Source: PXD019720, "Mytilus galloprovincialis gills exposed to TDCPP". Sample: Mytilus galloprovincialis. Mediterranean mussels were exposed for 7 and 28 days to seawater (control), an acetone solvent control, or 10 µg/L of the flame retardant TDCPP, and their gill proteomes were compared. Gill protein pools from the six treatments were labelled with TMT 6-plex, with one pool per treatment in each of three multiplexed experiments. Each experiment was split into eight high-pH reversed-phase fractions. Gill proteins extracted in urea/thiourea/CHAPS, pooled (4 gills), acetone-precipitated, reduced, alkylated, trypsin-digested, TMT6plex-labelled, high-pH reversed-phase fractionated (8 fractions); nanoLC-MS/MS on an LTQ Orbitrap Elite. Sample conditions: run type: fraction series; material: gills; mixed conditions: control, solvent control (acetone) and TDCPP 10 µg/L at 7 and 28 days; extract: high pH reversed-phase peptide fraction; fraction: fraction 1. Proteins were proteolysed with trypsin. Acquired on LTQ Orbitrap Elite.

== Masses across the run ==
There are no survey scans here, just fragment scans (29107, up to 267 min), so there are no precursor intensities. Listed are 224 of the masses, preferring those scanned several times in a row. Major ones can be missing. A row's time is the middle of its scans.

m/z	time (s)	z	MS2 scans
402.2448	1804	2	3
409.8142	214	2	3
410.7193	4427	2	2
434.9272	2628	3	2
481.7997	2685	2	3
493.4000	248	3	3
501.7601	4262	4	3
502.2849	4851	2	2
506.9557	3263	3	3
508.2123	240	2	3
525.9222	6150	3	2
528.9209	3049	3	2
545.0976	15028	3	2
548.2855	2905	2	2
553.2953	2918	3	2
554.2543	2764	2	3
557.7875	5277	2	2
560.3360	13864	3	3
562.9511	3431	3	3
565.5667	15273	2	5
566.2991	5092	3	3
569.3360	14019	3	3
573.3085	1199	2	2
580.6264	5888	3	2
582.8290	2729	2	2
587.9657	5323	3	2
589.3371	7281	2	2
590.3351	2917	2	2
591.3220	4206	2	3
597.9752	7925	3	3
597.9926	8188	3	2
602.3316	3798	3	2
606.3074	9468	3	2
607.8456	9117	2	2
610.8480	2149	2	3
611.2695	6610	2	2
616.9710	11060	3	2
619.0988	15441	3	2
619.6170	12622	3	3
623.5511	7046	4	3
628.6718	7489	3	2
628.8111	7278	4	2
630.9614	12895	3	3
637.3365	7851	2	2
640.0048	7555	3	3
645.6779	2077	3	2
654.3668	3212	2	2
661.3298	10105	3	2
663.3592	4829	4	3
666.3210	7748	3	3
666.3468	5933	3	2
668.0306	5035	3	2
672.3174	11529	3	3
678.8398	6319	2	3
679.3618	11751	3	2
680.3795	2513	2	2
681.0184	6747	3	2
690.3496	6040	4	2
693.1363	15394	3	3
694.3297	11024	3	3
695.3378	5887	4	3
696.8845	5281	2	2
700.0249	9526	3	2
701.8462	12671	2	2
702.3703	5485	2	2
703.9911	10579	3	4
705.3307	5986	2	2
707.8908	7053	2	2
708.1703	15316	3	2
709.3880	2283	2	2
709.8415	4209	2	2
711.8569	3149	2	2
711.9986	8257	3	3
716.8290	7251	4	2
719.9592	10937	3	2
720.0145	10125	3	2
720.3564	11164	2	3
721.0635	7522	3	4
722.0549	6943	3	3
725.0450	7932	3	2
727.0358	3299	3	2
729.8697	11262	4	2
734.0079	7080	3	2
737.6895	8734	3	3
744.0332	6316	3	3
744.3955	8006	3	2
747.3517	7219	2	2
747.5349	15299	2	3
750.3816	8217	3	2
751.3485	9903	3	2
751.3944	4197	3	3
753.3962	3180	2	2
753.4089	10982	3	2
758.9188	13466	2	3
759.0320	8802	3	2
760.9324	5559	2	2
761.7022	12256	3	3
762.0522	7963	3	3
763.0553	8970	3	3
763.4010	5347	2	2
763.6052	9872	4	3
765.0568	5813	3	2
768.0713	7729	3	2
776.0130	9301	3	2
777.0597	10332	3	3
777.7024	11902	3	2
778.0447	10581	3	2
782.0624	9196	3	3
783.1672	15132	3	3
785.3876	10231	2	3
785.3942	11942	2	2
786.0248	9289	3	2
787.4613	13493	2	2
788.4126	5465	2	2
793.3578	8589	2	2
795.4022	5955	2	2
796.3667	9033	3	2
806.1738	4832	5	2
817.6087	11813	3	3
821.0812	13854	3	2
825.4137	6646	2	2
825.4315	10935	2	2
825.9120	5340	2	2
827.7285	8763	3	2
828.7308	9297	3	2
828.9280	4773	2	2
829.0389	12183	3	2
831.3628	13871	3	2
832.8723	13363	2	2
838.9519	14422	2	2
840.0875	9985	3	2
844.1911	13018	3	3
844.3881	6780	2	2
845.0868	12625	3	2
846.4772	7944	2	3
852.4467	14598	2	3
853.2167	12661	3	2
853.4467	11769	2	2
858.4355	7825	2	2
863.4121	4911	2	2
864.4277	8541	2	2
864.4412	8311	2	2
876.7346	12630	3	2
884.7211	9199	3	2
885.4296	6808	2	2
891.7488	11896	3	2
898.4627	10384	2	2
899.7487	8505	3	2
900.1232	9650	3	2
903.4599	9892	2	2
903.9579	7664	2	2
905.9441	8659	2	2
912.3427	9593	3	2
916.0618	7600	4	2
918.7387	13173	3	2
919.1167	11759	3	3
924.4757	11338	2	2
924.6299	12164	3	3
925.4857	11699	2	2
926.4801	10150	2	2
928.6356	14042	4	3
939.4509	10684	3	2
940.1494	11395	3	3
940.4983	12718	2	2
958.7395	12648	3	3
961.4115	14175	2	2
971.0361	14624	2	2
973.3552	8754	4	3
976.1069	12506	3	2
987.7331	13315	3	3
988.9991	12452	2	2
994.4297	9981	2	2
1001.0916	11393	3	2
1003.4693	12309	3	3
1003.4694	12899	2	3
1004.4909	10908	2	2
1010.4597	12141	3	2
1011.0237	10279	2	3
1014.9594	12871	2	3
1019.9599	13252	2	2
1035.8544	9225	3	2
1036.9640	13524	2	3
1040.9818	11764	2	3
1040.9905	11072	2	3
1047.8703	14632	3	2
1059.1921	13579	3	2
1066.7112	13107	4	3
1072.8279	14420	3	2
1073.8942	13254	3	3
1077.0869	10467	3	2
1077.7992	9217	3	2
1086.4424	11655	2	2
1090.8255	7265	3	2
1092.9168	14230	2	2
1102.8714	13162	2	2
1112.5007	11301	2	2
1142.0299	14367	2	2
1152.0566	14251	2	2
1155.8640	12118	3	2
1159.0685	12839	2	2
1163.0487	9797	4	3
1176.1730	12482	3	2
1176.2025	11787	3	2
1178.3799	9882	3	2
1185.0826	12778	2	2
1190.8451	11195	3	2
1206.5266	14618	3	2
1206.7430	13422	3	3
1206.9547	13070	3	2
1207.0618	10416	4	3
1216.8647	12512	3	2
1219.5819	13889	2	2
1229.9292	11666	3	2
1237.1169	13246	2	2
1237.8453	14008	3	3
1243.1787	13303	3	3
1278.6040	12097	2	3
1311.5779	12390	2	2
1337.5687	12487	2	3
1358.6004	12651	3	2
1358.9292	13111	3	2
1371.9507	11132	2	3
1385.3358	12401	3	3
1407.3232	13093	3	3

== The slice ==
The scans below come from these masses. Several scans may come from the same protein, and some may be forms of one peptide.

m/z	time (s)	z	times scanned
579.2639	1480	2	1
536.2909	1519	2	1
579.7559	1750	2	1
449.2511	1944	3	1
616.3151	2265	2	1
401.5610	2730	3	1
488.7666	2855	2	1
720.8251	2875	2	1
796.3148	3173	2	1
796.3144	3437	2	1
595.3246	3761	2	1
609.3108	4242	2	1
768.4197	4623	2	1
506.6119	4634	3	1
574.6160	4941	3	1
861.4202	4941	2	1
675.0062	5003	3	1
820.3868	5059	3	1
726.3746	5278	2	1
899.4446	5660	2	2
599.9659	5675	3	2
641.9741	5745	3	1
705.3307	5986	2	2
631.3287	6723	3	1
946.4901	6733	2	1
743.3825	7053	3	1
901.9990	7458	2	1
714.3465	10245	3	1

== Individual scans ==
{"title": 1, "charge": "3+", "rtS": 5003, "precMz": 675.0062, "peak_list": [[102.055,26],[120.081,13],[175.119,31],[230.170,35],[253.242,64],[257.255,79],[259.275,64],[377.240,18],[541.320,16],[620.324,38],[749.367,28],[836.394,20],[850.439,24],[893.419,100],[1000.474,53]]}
Proposed peptide: [TMT6plex]-FENESGLSNEEINRR, probable
Fragment assignments: E immonium (102.055), F immonium (120.081), y1 (175.119), tag ion (230.170), b1 (377.240), y4-NH3 (541.320), b3 (620.324), b4 (749.367), b5 (836.394), b6 (893.419), y8-NH3 (1000.474)

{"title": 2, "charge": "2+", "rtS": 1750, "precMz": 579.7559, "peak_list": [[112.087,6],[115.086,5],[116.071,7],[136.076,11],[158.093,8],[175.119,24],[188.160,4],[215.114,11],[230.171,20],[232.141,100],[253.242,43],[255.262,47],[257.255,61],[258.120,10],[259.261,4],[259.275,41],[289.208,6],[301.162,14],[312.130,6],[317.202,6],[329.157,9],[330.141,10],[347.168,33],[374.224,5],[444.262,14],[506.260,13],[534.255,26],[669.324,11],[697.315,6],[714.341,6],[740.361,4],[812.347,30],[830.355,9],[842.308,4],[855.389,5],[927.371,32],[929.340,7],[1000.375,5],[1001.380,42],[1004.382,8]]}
Proposed peptide: [TMT6plex]-SGC[Carbamidomethyl]YDN[Deamidated]GR, confident
Fragment assignments: R-NH3 immonium (112.087), Y immonium (136.076), y1-NH3 (158.093), y1 (175.119), y2-NH3 (215.114), tag ion (230.171), y2 (232.141), a1 (289.208), b1 (317.202), y3-H2O (329.157), y3-NH3 (330.141), y3 (347.168), b2 (374.224), a3 (506.260), b3 (534.255), a4 (669.324), b4 (697.315), b5 (812.347), y7 (842.308), b6 (927.371)

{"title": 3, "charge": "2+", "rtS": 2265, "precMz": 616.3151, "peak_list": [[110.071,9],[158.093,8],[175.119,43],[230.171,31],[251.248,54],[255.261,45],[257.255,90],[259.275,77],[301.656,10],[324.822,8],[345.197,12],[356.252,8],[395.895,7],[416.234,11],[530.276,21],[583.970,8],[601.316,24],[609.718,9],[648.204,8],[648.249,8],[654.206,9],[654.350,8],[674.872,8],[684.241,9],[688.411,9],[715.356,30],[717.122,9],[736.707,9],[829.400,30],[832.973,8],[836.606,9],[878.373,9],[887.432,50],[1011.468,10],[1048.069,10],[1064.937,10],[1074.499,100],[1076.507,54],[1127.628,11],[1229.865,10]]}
Proposed peptide: [TMT6plex]-DANANNIDR, confident
Fragment assignments: y1-NH3 (158.093), y1 (175.119), tag ion (230.171), b1 (345.197), b2 (416.234), b3 (530.276), b4 (601.316), b5 (715.356), b6 (829.400), y8 (887.432)

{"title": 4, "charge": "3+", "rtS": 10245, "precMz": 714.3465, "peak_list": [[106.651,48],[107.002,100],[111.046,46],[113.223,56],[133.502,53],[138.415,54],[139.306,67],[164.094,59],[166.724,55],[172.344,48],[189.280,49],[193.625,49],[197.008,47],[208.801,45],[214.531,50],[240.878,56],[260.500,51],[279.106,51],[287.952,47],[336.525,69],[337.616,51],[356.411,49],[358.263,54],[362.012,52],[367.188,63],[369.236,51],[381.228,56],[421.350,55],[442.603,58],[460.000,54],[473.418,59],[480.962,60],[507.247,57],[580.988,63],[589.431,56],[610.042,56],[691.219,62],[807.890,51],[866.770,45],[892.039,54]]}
Proposed peptide: unidentified

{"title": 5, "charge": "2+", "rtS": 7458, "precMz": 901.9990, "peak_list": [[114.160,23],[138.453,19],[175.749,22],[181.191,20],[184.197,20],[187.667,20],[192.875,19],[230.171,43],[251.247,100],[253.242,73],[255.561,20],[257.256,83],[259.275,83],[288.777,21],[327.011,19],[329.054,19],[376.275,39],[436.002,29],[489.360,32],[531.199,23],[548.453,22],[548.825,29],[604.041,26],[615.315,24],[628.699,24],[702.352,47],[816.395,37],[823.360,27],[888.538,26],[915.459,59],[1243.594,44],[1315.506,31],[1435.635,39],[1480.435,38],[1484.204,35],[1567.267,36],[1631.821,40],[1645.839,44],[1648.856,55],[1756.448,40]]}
Proposed peptide: [TMT6plex]-DLEDNVAEQAIK[TMT6plex], confident
Fragment assignments: tag ion (230.171), y1 (376.275), y2 (489.360), b4 (702.352), b5 (816.395), y6 (888.538), b6 (915.459), b9 (1243.594)

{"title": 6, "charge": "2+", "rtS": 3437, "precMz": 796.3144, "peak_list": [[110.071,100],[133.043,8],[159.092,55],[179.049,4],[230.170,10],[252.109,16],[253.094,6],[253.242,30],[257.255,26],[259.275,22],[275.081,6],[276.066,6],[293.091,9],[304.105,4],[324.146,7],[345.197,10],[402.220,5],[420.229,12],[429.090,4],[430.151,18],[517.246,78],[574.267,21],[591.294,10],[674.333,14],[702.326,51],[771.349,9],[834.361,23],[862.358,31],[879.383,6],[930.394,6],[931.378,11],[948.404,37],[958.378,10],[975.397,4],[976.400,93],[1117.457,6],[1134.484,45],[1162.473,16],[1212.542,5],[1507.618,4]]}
Proposed peptide: [TMT6plex]-DGN[Deamidated]GQC[Carbamidomethyl]NWHNC[Carbamidomethyl], confident
Fragment assignments: H immonium (110.071), C(cam) immonium (133.043), W immonium (159.092), y1 (179.049), tag ion (230.170), internal HN (252.109), y2-H2O (275.081), y2-NH3 (276.066), y2 (293.091), internal WH (324.146), b1 (345.197), b2 (402.220), y3 (430.151), b3 (517.246), b4 (574.267), a5 (674.333), b5 (702.326), a6 (834.361), b6 (862.358), a7 (948.404), b7 (976.400), a8 (1134.484), b8 (1162.473)

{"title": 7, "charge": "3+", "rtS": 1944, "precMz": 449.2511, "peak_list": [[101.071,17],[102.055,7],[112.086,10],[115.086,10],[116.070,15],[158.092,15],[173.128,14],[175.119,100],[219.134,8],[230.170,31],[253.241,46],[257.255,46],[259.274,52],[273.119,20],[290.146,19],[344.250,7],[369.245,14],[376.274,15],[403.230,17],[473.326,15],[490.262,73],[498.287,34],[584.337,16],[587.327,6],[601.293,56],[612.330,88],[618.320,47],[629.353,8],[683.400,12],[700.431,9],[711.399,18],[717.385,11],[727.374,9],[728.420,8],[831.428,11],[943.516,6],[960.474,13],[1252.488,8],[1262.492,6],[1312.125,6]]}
Proposed peptide: [TMT6plex]-RENVQSIDR, confident
Fragment assignments: Q immonium (101.071), E immonium (102.055), R-NH3 immonium (112.086), y1-NH3 (158.092), y1 (175.119), tag ion (230.170), y2-NH3 (273.119), y2 (290.146), y3 (403.230), y4 (490.262), b2-NH3 (498.287), y5-NH3 (601.293), b3-NH3 (612.330), y5 (618.320), b3 (629.353), a4 (700.431), b4-NH3 (711.399), y6 (717.385), b4 (728.420), y7 (831.428), b6 (943.516), y8 (960.474)

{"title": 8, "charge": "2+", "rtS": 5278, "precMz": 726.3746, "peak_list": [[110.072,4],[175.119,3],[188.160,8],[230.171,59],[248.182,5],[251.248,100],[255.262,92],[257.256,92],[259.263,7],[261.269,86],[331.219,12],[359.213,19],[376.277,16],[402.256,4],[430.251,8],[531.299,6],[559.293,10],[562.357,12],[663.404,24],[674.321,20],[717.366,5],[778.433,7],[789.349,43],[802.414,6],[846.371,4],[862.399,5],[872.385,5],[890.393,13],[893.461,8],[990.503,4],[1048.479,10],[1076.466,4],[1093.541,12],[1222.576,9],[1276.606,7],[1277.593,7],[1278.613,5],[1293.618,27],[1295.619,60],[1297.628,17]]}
Proposed peptide: [TMT6plex]-EAEDDTWK[TMT6plex], confident
Fragment assignments: tag ion (230.171), a1 (331.219), b1 (359.213), y1 (376.277), a2 (402.256), b2 (430.251), a3 (531.299), b3 (559.293), y2 (562.357), y3 (663.404), b4 (674.321), parent-H2O++ (717.366), y4 (778.433), b5 (789.349), a6 (862.399), b6-H2O (872.385), b6 (890.393), y5 (893.461), y7 (1093.541)

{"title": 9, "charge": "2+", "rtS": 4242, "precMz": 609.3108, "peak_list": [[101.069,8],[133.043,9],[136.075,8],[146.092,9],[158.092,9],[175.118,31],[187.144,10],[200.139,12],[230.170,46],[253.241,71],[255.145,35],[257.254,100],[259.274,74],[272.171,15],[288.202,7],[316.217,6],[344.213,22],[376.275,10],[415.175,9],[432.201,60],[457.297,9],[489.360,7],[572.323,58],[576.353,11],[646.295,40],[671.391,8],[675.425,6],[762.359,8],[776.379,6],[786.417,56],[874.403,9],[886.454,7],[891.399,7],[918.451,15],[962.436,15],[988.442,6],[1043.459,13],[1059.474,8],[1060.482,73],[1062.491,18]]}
Proposed peptide: [TMT6plex]-NLDVDC[Carbamidomethyl]PR, confident
Fragment assignments: C(cam) immonium (133.043), y1-NH3 (158.092), y1 (175.118), tag ion (230.170), y2-NH3 (255.145), y2 (272.171), a1 (316.217), b1 (344.213), y3-NH3 (415.175), y3 (432.201), b2 (457.297), b3 (572.323), y5 (646.295), b4 (671.391), b5 (786.417), y7 (874.403)

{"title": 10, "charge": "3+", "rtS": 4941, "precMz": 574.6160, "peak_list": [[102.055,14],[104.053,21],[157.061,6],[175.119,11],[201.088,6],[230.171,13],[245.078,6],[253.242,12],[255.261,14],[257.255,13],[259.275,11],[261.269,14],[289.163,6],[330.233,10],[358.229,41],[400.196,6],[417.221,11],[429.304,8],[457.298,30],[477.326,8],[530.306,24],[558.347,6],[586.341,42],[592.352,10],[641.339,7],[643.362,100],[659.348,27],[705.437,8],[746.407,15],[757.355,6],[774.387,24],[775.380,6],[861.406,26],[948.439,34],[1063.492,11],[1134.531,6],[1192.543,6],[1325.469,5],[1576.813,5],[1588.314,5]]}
Proposed peptide: [TMT6plex]-QVEGMSSDELQNR, confident
Fragment assignments: E immonium (102.055), M immonium (104.053), y1 (175.119), tag ion (230.171), internal DE (245.078), y2 (289.163), a1 (330.233), b1 (358.229), y3-NH3 (400.196), y3 (417.221), a2 (429.304), b2 (457.298), y4 (530.306), a3 (558.347), b3 (586.341), y5-H2O (641.339), b4 (643.362), y5 (659.348), y6-NH3 (757.355), y7 (861.406), y8 (948.439), b8 (1063.492), b9 (1192.543)

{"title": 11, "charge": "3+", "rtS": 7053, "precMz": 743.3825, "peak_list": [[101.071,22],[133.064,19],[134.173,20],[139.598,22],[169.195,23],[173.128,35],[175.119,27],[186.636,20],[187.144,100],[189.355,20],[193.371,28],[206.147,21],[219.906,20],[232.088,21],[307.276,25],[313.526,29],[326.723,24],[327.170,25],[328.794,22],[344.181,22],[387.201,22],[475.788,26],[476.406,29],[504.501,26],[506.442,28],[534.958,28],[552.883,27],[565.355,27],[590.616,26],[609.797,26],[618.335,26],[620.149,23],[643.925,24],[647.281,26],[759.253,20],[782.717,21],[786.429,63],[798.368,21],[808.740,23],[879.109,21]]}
Proposed peptide: no confident match

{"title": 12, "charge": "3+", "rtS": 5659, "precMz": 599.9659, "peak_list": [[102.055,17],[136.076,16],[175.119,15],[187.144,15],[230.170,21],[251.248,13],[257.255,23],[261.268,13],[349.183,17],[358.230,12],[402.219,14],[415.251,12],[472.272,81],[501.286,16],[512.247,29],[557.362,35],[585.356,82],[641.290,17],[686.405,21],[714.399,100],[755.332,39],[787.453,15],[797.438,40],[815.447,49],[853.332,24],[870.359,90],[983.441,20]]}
Proposed peptide: [TMT6plex]-QGGIETIDNEYSSR, confident
Fragment assignments: E immonium (102.055), Y immonium (136.076), y1 (175.119), tag ion (230.170), y3 (349.183), b1 (358.230), b2 (415.251), b3 (472.272), y4 (512.247), a4 (557.362), b4 (585.356), y5 (641.290), a5 (686.405), b5 (714.399), y6 (755.332), a6 (787.453), b6-H2O (797.438), b6 (815.447), y7-NH3 (853.332), y7 (870.359), y8 (983.441)

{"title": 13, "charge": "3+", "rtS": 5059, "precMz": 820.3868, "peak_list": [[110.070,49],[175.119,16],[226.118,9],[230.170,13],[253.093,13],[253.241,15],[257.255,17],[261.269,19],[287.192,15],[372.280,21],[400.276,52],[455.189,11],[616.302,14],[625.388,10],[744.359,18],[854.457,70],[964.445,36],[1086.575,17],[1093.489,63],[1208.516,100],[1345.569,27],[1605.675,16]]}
Proposed peptide: [TMT6plex]-GIPQNDPYHDEGYGAPSQER, confident
Fragment assignments: H immonium (110.070), y1 (175.119), internal PQ (226.118), tag ion (230.170), internal HD (253.093), b1 (287.192), a2 (372.280), b2 (400.276), internal PQND (455.189), y5 (616.302), b4 (625.388), y7 (744.359), b6 (854.457), y9 (964.445), y10 (1093.489), y11 (1208.516), y12 (1345.569), y14 (1605.675)

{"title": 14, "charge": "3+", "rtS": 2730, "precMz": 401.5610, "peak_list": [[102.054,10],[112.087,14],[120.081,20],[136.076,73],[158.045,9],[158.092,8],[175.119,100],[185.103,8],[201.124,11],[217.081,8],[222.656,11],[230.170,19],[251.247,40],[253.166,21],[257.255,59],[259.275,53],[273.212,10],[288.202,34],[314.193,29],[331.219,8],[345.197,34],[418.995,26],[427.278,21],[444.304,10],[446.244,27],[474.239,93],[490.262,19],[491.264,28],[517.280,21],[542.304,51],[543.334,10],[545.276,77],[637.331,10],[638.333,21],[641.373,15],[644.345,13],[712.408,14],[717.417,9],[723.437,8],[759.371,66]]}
Proposed peptide: [TMT6plex]-DEAVDIRR, confident
Fragment assignments: E immonium (102.054), R-NH3 immonium (112.087), y1-NH3 (158.092), y1 (175.119), y3++ (222.656), tag ion (230.170), y2-NH3 (314.193), y2 (331.219), b1 (345.197), y3-NH3 (427.278), y3 (444.304), a2 (446.244), b2 (474.239), a3 (517.280), y4-NH3 (542.304), b3 (545.276), y5-NH3 (641.373), b4 (644.345), y6-NH3 (712.408), b5 (759.371)

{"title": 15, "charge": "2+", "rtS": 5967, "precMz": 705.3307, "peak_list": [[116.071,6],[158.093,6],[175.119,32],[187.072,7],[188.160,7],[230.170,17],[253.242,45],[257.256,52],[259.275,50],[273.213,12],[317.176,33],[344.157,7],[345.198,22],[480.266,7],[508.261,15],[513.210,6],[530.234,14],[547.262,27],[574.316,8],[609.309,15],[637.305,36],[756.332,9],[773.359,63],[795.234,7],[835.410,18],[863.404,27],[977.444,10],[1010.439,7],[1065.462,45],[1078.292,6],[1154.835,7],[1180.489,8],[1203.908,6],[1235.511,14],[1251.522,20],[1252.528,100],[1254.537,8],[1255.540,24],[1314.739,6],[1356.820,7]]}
Proposed peptide: [TMT6plex]-DYEPEWGER, confident
Fragment assignments: y1-NH3 (158.093), y1 (175.119), tag ion (230.170), y3-NH3 (344.157), b1 (345.198), a2 (480.266), b2 (508.261), y4-NH3 (530.234), y4 (547.262), a3 (609.309), b3 (637.305), y6-NH3 (756.332), y6 (773.359), a5 (835.410), b5 (863.404), y8 (1065.462)

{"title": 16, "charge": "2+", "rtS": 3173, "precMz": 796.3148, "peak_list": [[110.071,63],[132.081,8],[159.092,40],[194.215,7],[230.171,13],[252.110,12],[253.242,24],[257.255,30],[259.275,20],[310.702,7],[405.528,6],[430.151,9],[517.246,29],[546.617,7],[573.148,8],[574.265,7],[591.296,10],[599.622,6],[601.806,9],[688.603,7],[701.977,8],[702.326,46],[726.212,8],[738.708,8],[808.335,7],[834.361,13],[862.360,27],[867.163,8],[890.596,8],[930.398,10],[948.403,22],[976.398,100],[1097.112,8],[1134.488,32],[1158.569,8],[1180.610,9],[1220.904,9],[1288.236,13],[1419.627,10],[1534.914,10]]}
Same precursor as scan 6, but 4 min earlier. Shared peaks include that scan's b3, b4, b5, b6, b7 and y3.
Proposed peptide: [TMT6plex]-DGN[Deamidated]GQC[Carbamidomethyl]NWHNC[Carbamidomethyl], probable
Fragment assignments: H immonium (110.071), W immonium (159.092), tag ion (230.171), internal HN (252.110), y3 (430.151), b3 (517.246), b4 (574.265), b5 (702.326), a6 (834.361), b6 (862.360), a7 (948.403), b7 (976.398)

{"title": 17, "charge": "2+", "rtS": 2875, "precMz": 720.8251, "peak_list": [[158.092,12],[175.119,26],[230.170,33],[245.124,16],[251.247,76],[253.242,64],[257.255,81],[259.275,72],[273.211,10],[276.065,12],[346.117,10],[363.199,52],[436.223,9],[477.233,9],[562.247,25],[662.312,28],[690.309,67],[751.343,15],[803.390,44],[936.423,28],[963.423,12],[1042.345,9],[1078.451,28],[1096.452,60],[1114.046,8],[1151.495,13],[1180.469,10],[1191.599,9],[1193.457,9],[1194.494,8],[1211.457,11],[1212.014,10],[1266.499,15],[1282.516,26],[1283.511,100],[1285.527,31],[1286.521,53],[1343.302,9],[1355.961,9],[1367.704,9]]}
Proposed peptide: [TMT6plex]-DC[Carbamidomethyl]GQLC[Carbamidomethyl]DTSR, confident
Fragment assignments: y1-NH3 (158.092), y1 (175.119), tag ion (230.170), y2-NH3 (245.124), internal C[Carbamidomethyl]GQ (346.117), y3 (363.199), a2 (477.233), b3 (562.247), a4 (662.312), b4 (690.309), y6 (751.343), b5 (803.390), y8 (936.423), b6 (963.423), b7 (1078.451), y9 (1096.452)

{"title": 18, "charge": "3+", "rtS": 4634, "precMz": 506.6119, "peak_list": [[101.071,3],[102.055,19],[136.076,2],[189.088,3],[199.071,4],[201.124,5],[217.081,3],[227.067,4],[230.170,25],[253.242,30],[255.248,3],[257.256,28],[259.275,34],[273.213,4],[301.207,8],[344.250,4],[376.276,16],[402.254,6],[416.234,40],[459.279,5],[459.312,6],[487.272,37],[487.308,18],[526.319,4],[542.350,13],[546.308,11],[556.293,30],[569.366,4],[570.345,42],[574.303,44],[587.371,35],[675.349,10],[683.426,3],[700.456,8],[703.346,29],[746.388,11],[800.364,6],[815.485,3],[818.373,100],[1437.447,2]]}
Proposed peptide: [TMT6plex]-ADASEDLQT[Dehydrated]K[TMT6plex], probable
Fragment assignments: Q immonium (101.071), E immonium (102.055), internal SE-CO (189.088), internal SE-H2O (199.071), internal SE (217.081), tag ion (230.170), a1 (273.213), b1 (301.207), y1 (376.276), b2 (416.234), a3 (459.279), y2 (459.312), b3 (487.272), a4 (546.308), b4-H2O (556.293), y3-H2O (569.366), y3-NH3 (570.345), b4 (574.303), y3 (587.371), a5 (675.349), y4-NH3 (683.426), y4 (700.456), b5 (703.346), b6-H2O (800.364), y5 (815.485), b6 (818.373)

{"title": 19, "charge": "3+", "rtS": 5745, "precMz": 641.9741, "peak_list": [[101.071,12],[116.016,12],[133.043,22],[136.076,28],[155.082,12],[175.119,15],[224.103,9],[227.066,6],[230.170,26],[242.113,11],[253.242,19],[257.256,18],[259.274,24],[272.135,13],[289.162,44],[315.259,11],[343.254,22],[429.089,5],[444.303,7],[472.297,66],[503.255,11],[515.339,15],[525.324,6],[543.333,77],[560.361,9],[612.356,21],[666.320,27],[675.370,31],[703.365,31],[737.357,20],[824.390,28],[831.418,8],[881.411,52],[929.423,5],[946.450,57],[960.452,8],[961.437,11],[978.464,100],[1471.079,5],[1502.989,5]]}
Proposed peptide: [TMT6plex]-IEAC[Carbamidomethyl]QDPGSAYVDNR, confident
Fragment assignments: Q immonium (101.071), C(cam) immonium (133.043), Y immonium (136.076), internal PG (155.082), y1 (175.119), internal PGS-H2O (224.103), tag ion (230.170), internal PGS (242.113), y2-NH3 (272.135), y2 (289.162), a1 (315.259), b1 (343.254), a2 (444.303), b2 (472.297), y4 (503.255), a3 (515.339), b3-H2O (525.324), b3 (543.333), y5 (666.320), a4 (675.370), b4 (703.365), y6 (737.357), y7 (824.390), b5 (831.418), y8 (881.411), b6-NH3 (929.423), b6 (946.450), y9-H2O (960.452), y9-NH3 (961.437), y9 (978.464)

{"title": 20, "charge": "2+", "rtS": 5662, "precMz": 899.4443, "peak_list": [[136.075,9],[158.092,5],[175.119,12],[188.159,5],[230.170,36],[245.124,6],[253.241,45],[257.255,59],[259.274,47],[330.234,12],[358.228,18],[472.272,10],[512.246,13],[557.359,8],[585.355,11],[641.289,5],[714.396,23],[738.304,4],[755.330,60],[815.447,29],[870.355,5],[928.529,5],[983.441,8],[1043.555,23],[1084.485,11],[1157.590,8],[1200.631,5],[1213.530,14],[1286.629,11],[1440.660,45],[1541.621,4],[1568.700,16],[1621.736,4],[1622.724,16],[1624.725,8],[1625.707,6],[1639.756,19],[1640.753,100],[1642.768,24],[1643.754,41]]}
Same neutral mass as scan 12, at another charge and at about the same time. Shared peaks include that scan's b5, b6, y1, y4, y5, y6, y7 and y8.
Proposed peptide: [TMT6plex]-QGGIETIDNEYSSR, confident
Fragment assignments: Y immonium (136.075), y1-NH3 (158.092), y1 (175.119), tag ion (230.170), y2-NH3 (245.124), a1 (330.234), b1 (358.228), b3 (472.272), y4 (512.246), a4 (557.359), b4 (585.355), y5 (641.289), b5 (714.396), y6-NH3 (738.304), y6 (755.330), b6 (815.447), y7 (870.355), b7 (928.529), y8 (983.441), b8 (1043.555), y9 (1084.485), b9 (1157.590), y10 (1213.530), y13 (1440.660)

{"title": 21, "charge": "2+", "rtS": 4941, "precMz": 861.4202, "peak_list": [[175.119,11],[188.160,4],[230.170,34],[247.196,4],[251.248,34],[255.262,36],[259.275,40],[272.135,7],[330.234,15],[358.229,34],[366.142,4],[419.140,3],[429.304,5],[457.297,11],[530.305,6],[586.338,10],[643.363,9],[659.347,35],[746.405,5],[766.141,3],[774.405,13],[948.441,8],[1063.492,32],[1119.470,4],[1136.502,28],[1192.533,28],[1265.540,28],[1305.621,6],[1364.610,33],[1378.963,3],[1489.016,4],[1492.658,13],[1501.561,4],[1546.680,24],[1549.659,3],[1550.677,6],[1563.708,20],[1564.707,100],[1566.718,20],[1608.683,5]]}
The same neutral mass as scan 10, at another charge and at about the same time. Recurring here: that scan's b3, b4, b8, b9, y1, y4, y5 and y8.
Proposed peptide: [TMT6plex]-QVEGMSSDELQNR, confident
Fragment assignments: y1 (175.119), tag ion (230.170), y2-NH3 (272.135), a1 (330.234), b1 (358.229), internal SSDE (419.140), a2 (429.304), b2 (457.297), y4 (530.305), b3 (586.338), b4 (643.363), y5 (659.347), a5 (746.405), b5 (774.405), y8 (948.441), b8 (1063.492), y10-NH3 (1119.470), y10 (1136.502), b9 (1192.533), y11 (1265.540), b10 (1305.621), y12 (1364.610)

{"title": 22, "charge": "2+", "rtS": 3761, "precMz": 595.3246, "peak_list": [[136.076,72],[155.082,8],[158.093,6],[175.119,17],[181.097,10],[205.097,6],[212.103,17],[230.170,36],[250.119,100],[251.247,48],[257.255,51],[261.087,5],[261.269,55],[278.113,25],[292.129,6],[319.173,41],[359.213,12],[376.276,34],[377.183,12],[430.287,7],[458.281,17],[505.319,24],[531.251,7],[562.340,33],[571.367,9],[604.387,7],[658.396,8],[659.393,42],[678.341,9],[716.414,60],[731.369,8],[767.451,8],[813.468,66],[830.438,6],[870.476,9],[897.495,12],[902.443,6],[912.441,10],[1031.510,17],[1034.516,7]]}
Proposed peptide: NYVPGPGEK[TMT6plex], confident
Fragment assignments: Y immonium (136.076), internal PG (155.082), internal GPG (212.103), tag ion (230.170), a2 (250.119), b2-NH3 (261.087), b2 (278.113), y1 (376.276), b3 (377.183), y2 (505.319), b5 (531.251), y3 (562.340), y4 (659.393), y5 (716.414), y6 (813.468)

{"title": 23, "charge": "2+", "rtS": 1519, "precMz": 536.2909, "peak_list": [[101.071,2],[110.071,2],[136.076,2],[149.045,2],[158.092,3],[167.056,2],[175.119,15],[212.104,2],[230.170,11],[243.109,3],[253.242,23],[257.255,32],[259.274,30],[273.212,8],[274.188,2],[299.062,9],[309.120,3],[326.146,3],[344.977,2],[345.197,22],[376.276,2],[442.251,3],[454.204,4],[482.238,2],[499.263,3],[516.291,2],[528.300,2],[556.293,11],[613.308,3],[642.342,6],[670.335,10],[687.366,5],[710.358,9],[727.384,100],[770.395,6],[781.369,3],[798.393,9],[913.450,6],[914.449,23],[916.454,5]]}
Proposed peptide: [TMT6plex]-DPNNQVR, confident
Fragment assignments: Q immonium (101.071), y1-NH3 (158.092), y1 (175.119), internal PN (212.104), tag ion (230.170), internal NQ (243.109), y2 (274.188), internal PNN (326.146), b1 (345.197), b2 (442.251), internal PNNQ (454.204), y4-NH3 (499.263), y4 (516.291), a3 (528.300), b3 (556.293), y5-NH3 (613.308), a4 (642.342), b4 (670.335), y6-NH3 (710.358), y6 (727.384), a5 (770.395), b5-NH3 (781.369), b5 (798.393)

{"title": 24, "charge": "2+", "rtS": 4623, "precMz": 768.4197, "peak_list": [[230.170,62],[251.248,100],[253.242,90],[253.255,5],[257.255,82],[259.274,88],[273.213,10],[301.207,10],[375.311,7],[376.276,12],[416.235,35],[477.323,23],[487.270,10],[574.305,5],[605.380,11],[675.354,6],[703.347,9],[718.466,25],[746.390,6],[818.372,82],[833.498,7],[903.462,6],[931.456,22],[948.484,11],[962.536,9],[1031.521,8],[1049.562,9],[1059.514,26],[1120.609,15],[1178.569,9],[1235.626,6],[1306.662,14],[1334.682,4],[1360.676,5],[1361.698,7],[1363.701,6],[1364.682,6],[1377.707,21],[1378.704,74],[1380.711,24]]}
Against scan 18, this peptide measures about 18.01 Da heavier. The peaks in common include that scan's b1, b2, b3, b4, b5, b6 and y1. Moved by the same mass: scan 18's y2 to 477.323, y3 to 605.380, y4 to 718.466, y5 to 833.498.
Proposed peptide: [TMT6plex]-ADASEDLQTK[TMT6plex], confident
Fragment assignments: tag ion (230.170), a1 (273.213), b1 (301.207), y1 (376.276), b2 (416.235), y2 (477.323), b3 (487.270), b4 (574.305), y3 (605.380), a5 (675.354), b5 (703.347), y4 (718.466), b6 (818.372), y5 (833.498), a7 (903.462), b7 (931.456), y6 (962.536), a8 (1031.521), y7 (1049.562), b8 (1059.514), y8 (1120.609), y9 (1235.626)

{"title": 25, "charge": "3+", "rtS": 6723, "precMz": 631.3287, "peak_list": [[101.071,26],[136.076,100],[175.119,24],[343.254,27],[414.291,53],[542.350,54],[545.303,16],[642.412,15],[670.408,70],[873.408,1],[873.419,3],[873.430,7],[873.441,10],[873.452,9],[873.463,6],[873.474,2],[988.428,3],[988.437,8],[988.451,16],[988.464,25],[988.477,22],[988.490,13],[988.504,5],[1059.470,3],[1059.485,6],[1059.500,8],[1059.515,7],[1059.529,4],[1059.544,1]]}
Proposed peptide: [TMT6plex]-LAQQYADAQEEIQR, confident
Fragment assignments: Q immonium (101.071), Y immonium (136.076), y1 (175.119), b1 (343.254), b2 (414.291), b3 (542.350), y4 (545.303), a4 (642.412), b4 (670.408), y7 (873.441), y8 (988.464), y9 (1059.500)

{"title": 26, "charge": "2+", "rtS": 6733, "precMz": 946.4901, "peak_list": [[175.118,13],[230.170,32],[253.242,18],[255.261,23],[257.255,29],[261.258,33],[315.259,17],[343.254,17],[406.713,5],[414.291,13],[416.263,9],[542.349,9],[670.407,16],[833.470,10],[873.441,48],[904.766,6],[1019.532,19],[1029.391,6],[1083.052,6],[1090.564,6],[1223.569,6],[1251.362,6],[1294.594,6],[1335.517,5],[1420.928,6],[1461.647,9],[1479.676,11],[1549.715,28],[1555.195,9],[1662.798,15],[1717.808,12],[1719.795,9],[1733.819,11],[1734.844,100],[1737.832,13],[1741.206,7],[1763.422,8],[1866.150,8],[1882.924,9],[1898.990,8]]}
Same neutral mass as scan 25, at another charge and at about the same time. Recurring here: that scan's b1, b2, b3, b4, y1 and y7.
Proposed peptide: [TMT6plex]-LAQQYADAQEEIQR, confident
Fragment assignments: y1 (175.118), tag ion (230.170), a1 (315.259), b1 (343.254), b2 (414.291), y3 (416.263), b3 (542.349), b4 (670.407), b5 (833.470), y7 (873.441), b7 (1019.532), b8 (1090.564), y12-NH3 (1461.647), y13 (1549.715)

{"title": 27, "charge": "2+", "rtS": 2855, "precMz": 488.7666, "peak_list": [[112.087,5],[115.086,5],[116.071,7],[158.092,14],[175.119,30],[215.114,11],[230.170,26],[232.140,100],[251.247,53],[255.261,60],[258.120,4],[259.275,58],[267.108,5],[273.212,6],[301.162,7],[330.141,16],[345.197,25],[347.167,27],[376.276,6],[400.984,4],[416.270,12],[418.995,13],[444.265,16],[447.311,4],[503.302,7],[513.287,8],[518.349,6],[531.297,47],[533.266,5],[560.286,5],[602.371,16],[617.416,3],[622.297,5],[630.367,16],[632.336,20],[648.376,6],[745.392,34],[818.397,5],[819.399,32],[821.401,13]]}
Proposed peptide: [TMT6plex]-DVSVN[Deamidated]GR, confident
Fragment assignments: R-NH3 immonium (112.087), y1-NH3 (158.092), y1 (175.119), y2-NH3 (215.114), tag ion (230.170), y2 (232.140), y3-NH3 (330.141), b1 (345.197), y3 (347.167), a2 (416.270), b2 (444.265), a3 (503.302), b3-H2O (513.287), b3 (531.297), y5 (533.266), a4 (602.371), b4 (630.367), y6 (632.336), b5 (745.392)

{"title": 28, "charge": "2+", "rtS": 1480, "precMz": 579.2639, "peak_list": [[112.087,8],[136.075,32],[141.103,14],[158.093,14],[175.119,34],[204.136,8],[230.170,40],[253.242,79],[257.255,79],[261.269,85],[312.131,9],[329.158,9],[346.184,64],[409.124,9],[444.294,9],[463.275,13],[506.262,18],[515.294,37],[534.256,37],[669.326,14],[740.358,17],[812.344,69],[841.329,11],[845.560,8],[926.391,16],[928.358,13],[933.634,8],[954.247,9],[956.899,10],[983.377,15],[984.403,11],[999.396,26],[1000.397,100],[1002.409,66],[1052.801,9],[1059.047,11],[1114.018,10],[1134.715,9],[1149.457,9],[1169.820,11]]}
Against scan 2, this peptide measures about 0.98 Da lighter. Recurring here: that scan's b3, b5 and y1. Moved by the same mass: that scan's b6 to 926.391, y3 to 346.184, y7 to 841.329.
Proposed peptide: [TMT6plex]-SGC[Carbamidomethyl]YDNGR, confident
Fragment assignments: R-NH3 immonium (112.087), Y immonium (136.075), y1-NH3 (158.093), y1 (175.119), tag ion (230.170), y3-NH3 (329.158), y3 (346.184), a3 (506.262), b3 (534.256), b5 (812.344), y7 (841.329), b6 (926.391)

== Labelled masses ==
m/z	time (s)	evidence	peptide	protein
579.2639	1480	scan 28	[TMT6plex]-SGC[Carbamidomethyl]YDNGR	Uncharacterized protein (A0A8B6CB58)
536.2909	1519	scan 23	[TMT6plex]-DPNNQVR	Uncharacterized protein (A0A8B6HHL6)
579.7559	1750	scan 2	[TMT6plex]-SGC[Carbamidomethyl]YDN[Deamidated]GR	Uncharacterized protein (A0A8B6CB58)
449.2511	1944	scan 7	[TMT6plex]-RENVQSIDR	60 kDa SS-A/Ro ribonucleoprotein (A0A8B6BMA9)
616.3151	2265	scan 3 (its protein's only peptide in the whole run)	[TMT6plex]-DANANNIDR	Uncharacterized protein (A0A8B6HF41) (rests on one peptide)
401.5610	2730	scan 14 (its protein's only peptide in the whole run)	[TMT6plex]-DEAVDIRR	Coiled-coil domain-containing protein 170 (A0A8B6BSQ3) (rests on one peptide)
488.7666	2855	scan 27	[TMT6plex]-DVSVN[Deamidated]GR	60 kDa SS-A/Ro ribonucleoprotein (A0A8B6BMA9)
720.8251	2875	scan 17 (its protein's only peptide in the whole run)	[TMT6plex]-DC[Carbamidomethyl]GQLC[Carbamidomethyl]DTSR	Uncharacterized protein (A0A8B6F4R0) (rests on one peptide)
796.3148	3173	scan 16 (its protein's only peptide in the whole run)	[TMT6plex]-DGN[Deamidated]GQC[Carbamidomethyl]NWHNC[Carbamidomethyl]	NTR domain-containing protein (A0A8B6BPL4) (rests on one peptide)
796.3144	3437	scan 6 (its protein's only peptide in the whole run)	[TMT6plex]-DGN[Deamidated]GQC[Carbamidomethyl]NWHNC[Carbamidomethyl]	NTR domain-containing protein (A0A8B6BPL4) (rests on one peptide)
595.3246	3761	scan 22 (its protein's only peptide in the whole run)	NYVPGPGEK[TMT6plex]	High mobility group protein B1 (A0A8B6H1K1) (rests on one peptide)
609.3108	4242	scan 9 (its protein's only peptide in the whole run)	[TMT6plex]-NLDVDC[Carbamidomethyl]PR	glutamine--fructose-6-phosphate transaminase (isomerizing) (A0A8B6EZL0) (rests on one peptide)
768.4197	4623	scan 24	[TMT6plex]-ADASEDLQTK[TMT6plex]	Sperm-associated antigen 6 (A0A8B6GL71)
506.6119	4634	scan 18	[TMT6plex]-ADASEDLQT[Dehydrated]K[TMT6plex]	Sperm-associated antigen 6 (A0A8B6GL71)
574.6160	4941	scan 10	[TMT6plex]-QVEGMSSDELQNR	Outer dynein arm-docking complex subunit 4 (A0A8B6DRX3)
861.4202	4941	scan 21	[TMT6plex]-QVEGMSSDELQNR	Outer dynein arm-docking complex subunit 4 (A0A8B6DRX3)
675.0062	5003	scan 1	[TMT6plex]-FENESGLSNEEINRR	BEACH-type PH domain-containing protein (A0A8B6HF22)
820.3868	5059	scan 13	[TMT6plex]-GIPQNDPYHDEGYGAPSQER	Major facilitator superfamily (MFS) profile domain-containing protein (A0A8B6G4L0)
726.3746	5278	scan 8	[TMT6plex]-EAEDDTWK[TMT6plex]	Outer dynein arm-docking complex subunit 4 (A0A8B6DRX3)
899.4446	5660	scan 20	[TMT6plex]-QGGIETIDNEYSSR	Heat shock 70kDa protein 4 (A0A8B6HQH7)
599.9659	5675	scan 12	[TMT6plex]-QGGIETIDNEYSSR	Heat shock 70kDa protein 4 (A0A8B6HQH7)
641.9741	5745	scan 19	[TMT6plex]-IEAC[Carbamidomethyl]QDPGSAYVDNR	Uncharacterized protein (A0A8B6HHL6)
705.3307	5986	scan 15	[TMT6plex]-DYEPEWGER	Uncharacterized protein (A0A8B6GYD3)
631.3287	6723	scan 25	[TMT6plex]-LAQQYADAQEEIQR	Radixin (A0A8B6D723)
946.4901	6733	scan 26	[TMT6plex]-LAQQYADAQEEIQR	Radixin (A0A8B6D723)
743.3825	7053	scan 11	unknown	-
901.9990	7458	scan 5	[TMT6plex]-DLEDNVAEQAIK[TMT6plex]	Outer dynein arm-docking complex subunit 4 (A0A8B6DRX3)
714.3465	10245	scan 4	unknown	-

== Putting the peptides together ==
- Scans 5, 8, 10 and 21: 3 peptides of Outer dynein arm-docking complex subunit 4 (MGAL_10B020476, A0A8B6DRX3). These scans cover residues 326-338, 452-459 and 492-503 of its 674 residues.
- Scans 7 and 27: 2 peptides of 60 kDa SS-A/Ro ribonucleoprotein (MGAL_10B028108, A0A8B6BMA9). These scans cover residues 63-71 and 87-93 of its 551 residues.
- Scans 19 and 23: 2 peptides of Uncharacterized protein (MGAL_10B013248, A0A8B6HHL6). These scans cover residues 207-221 and 286-292 of its 659 residues.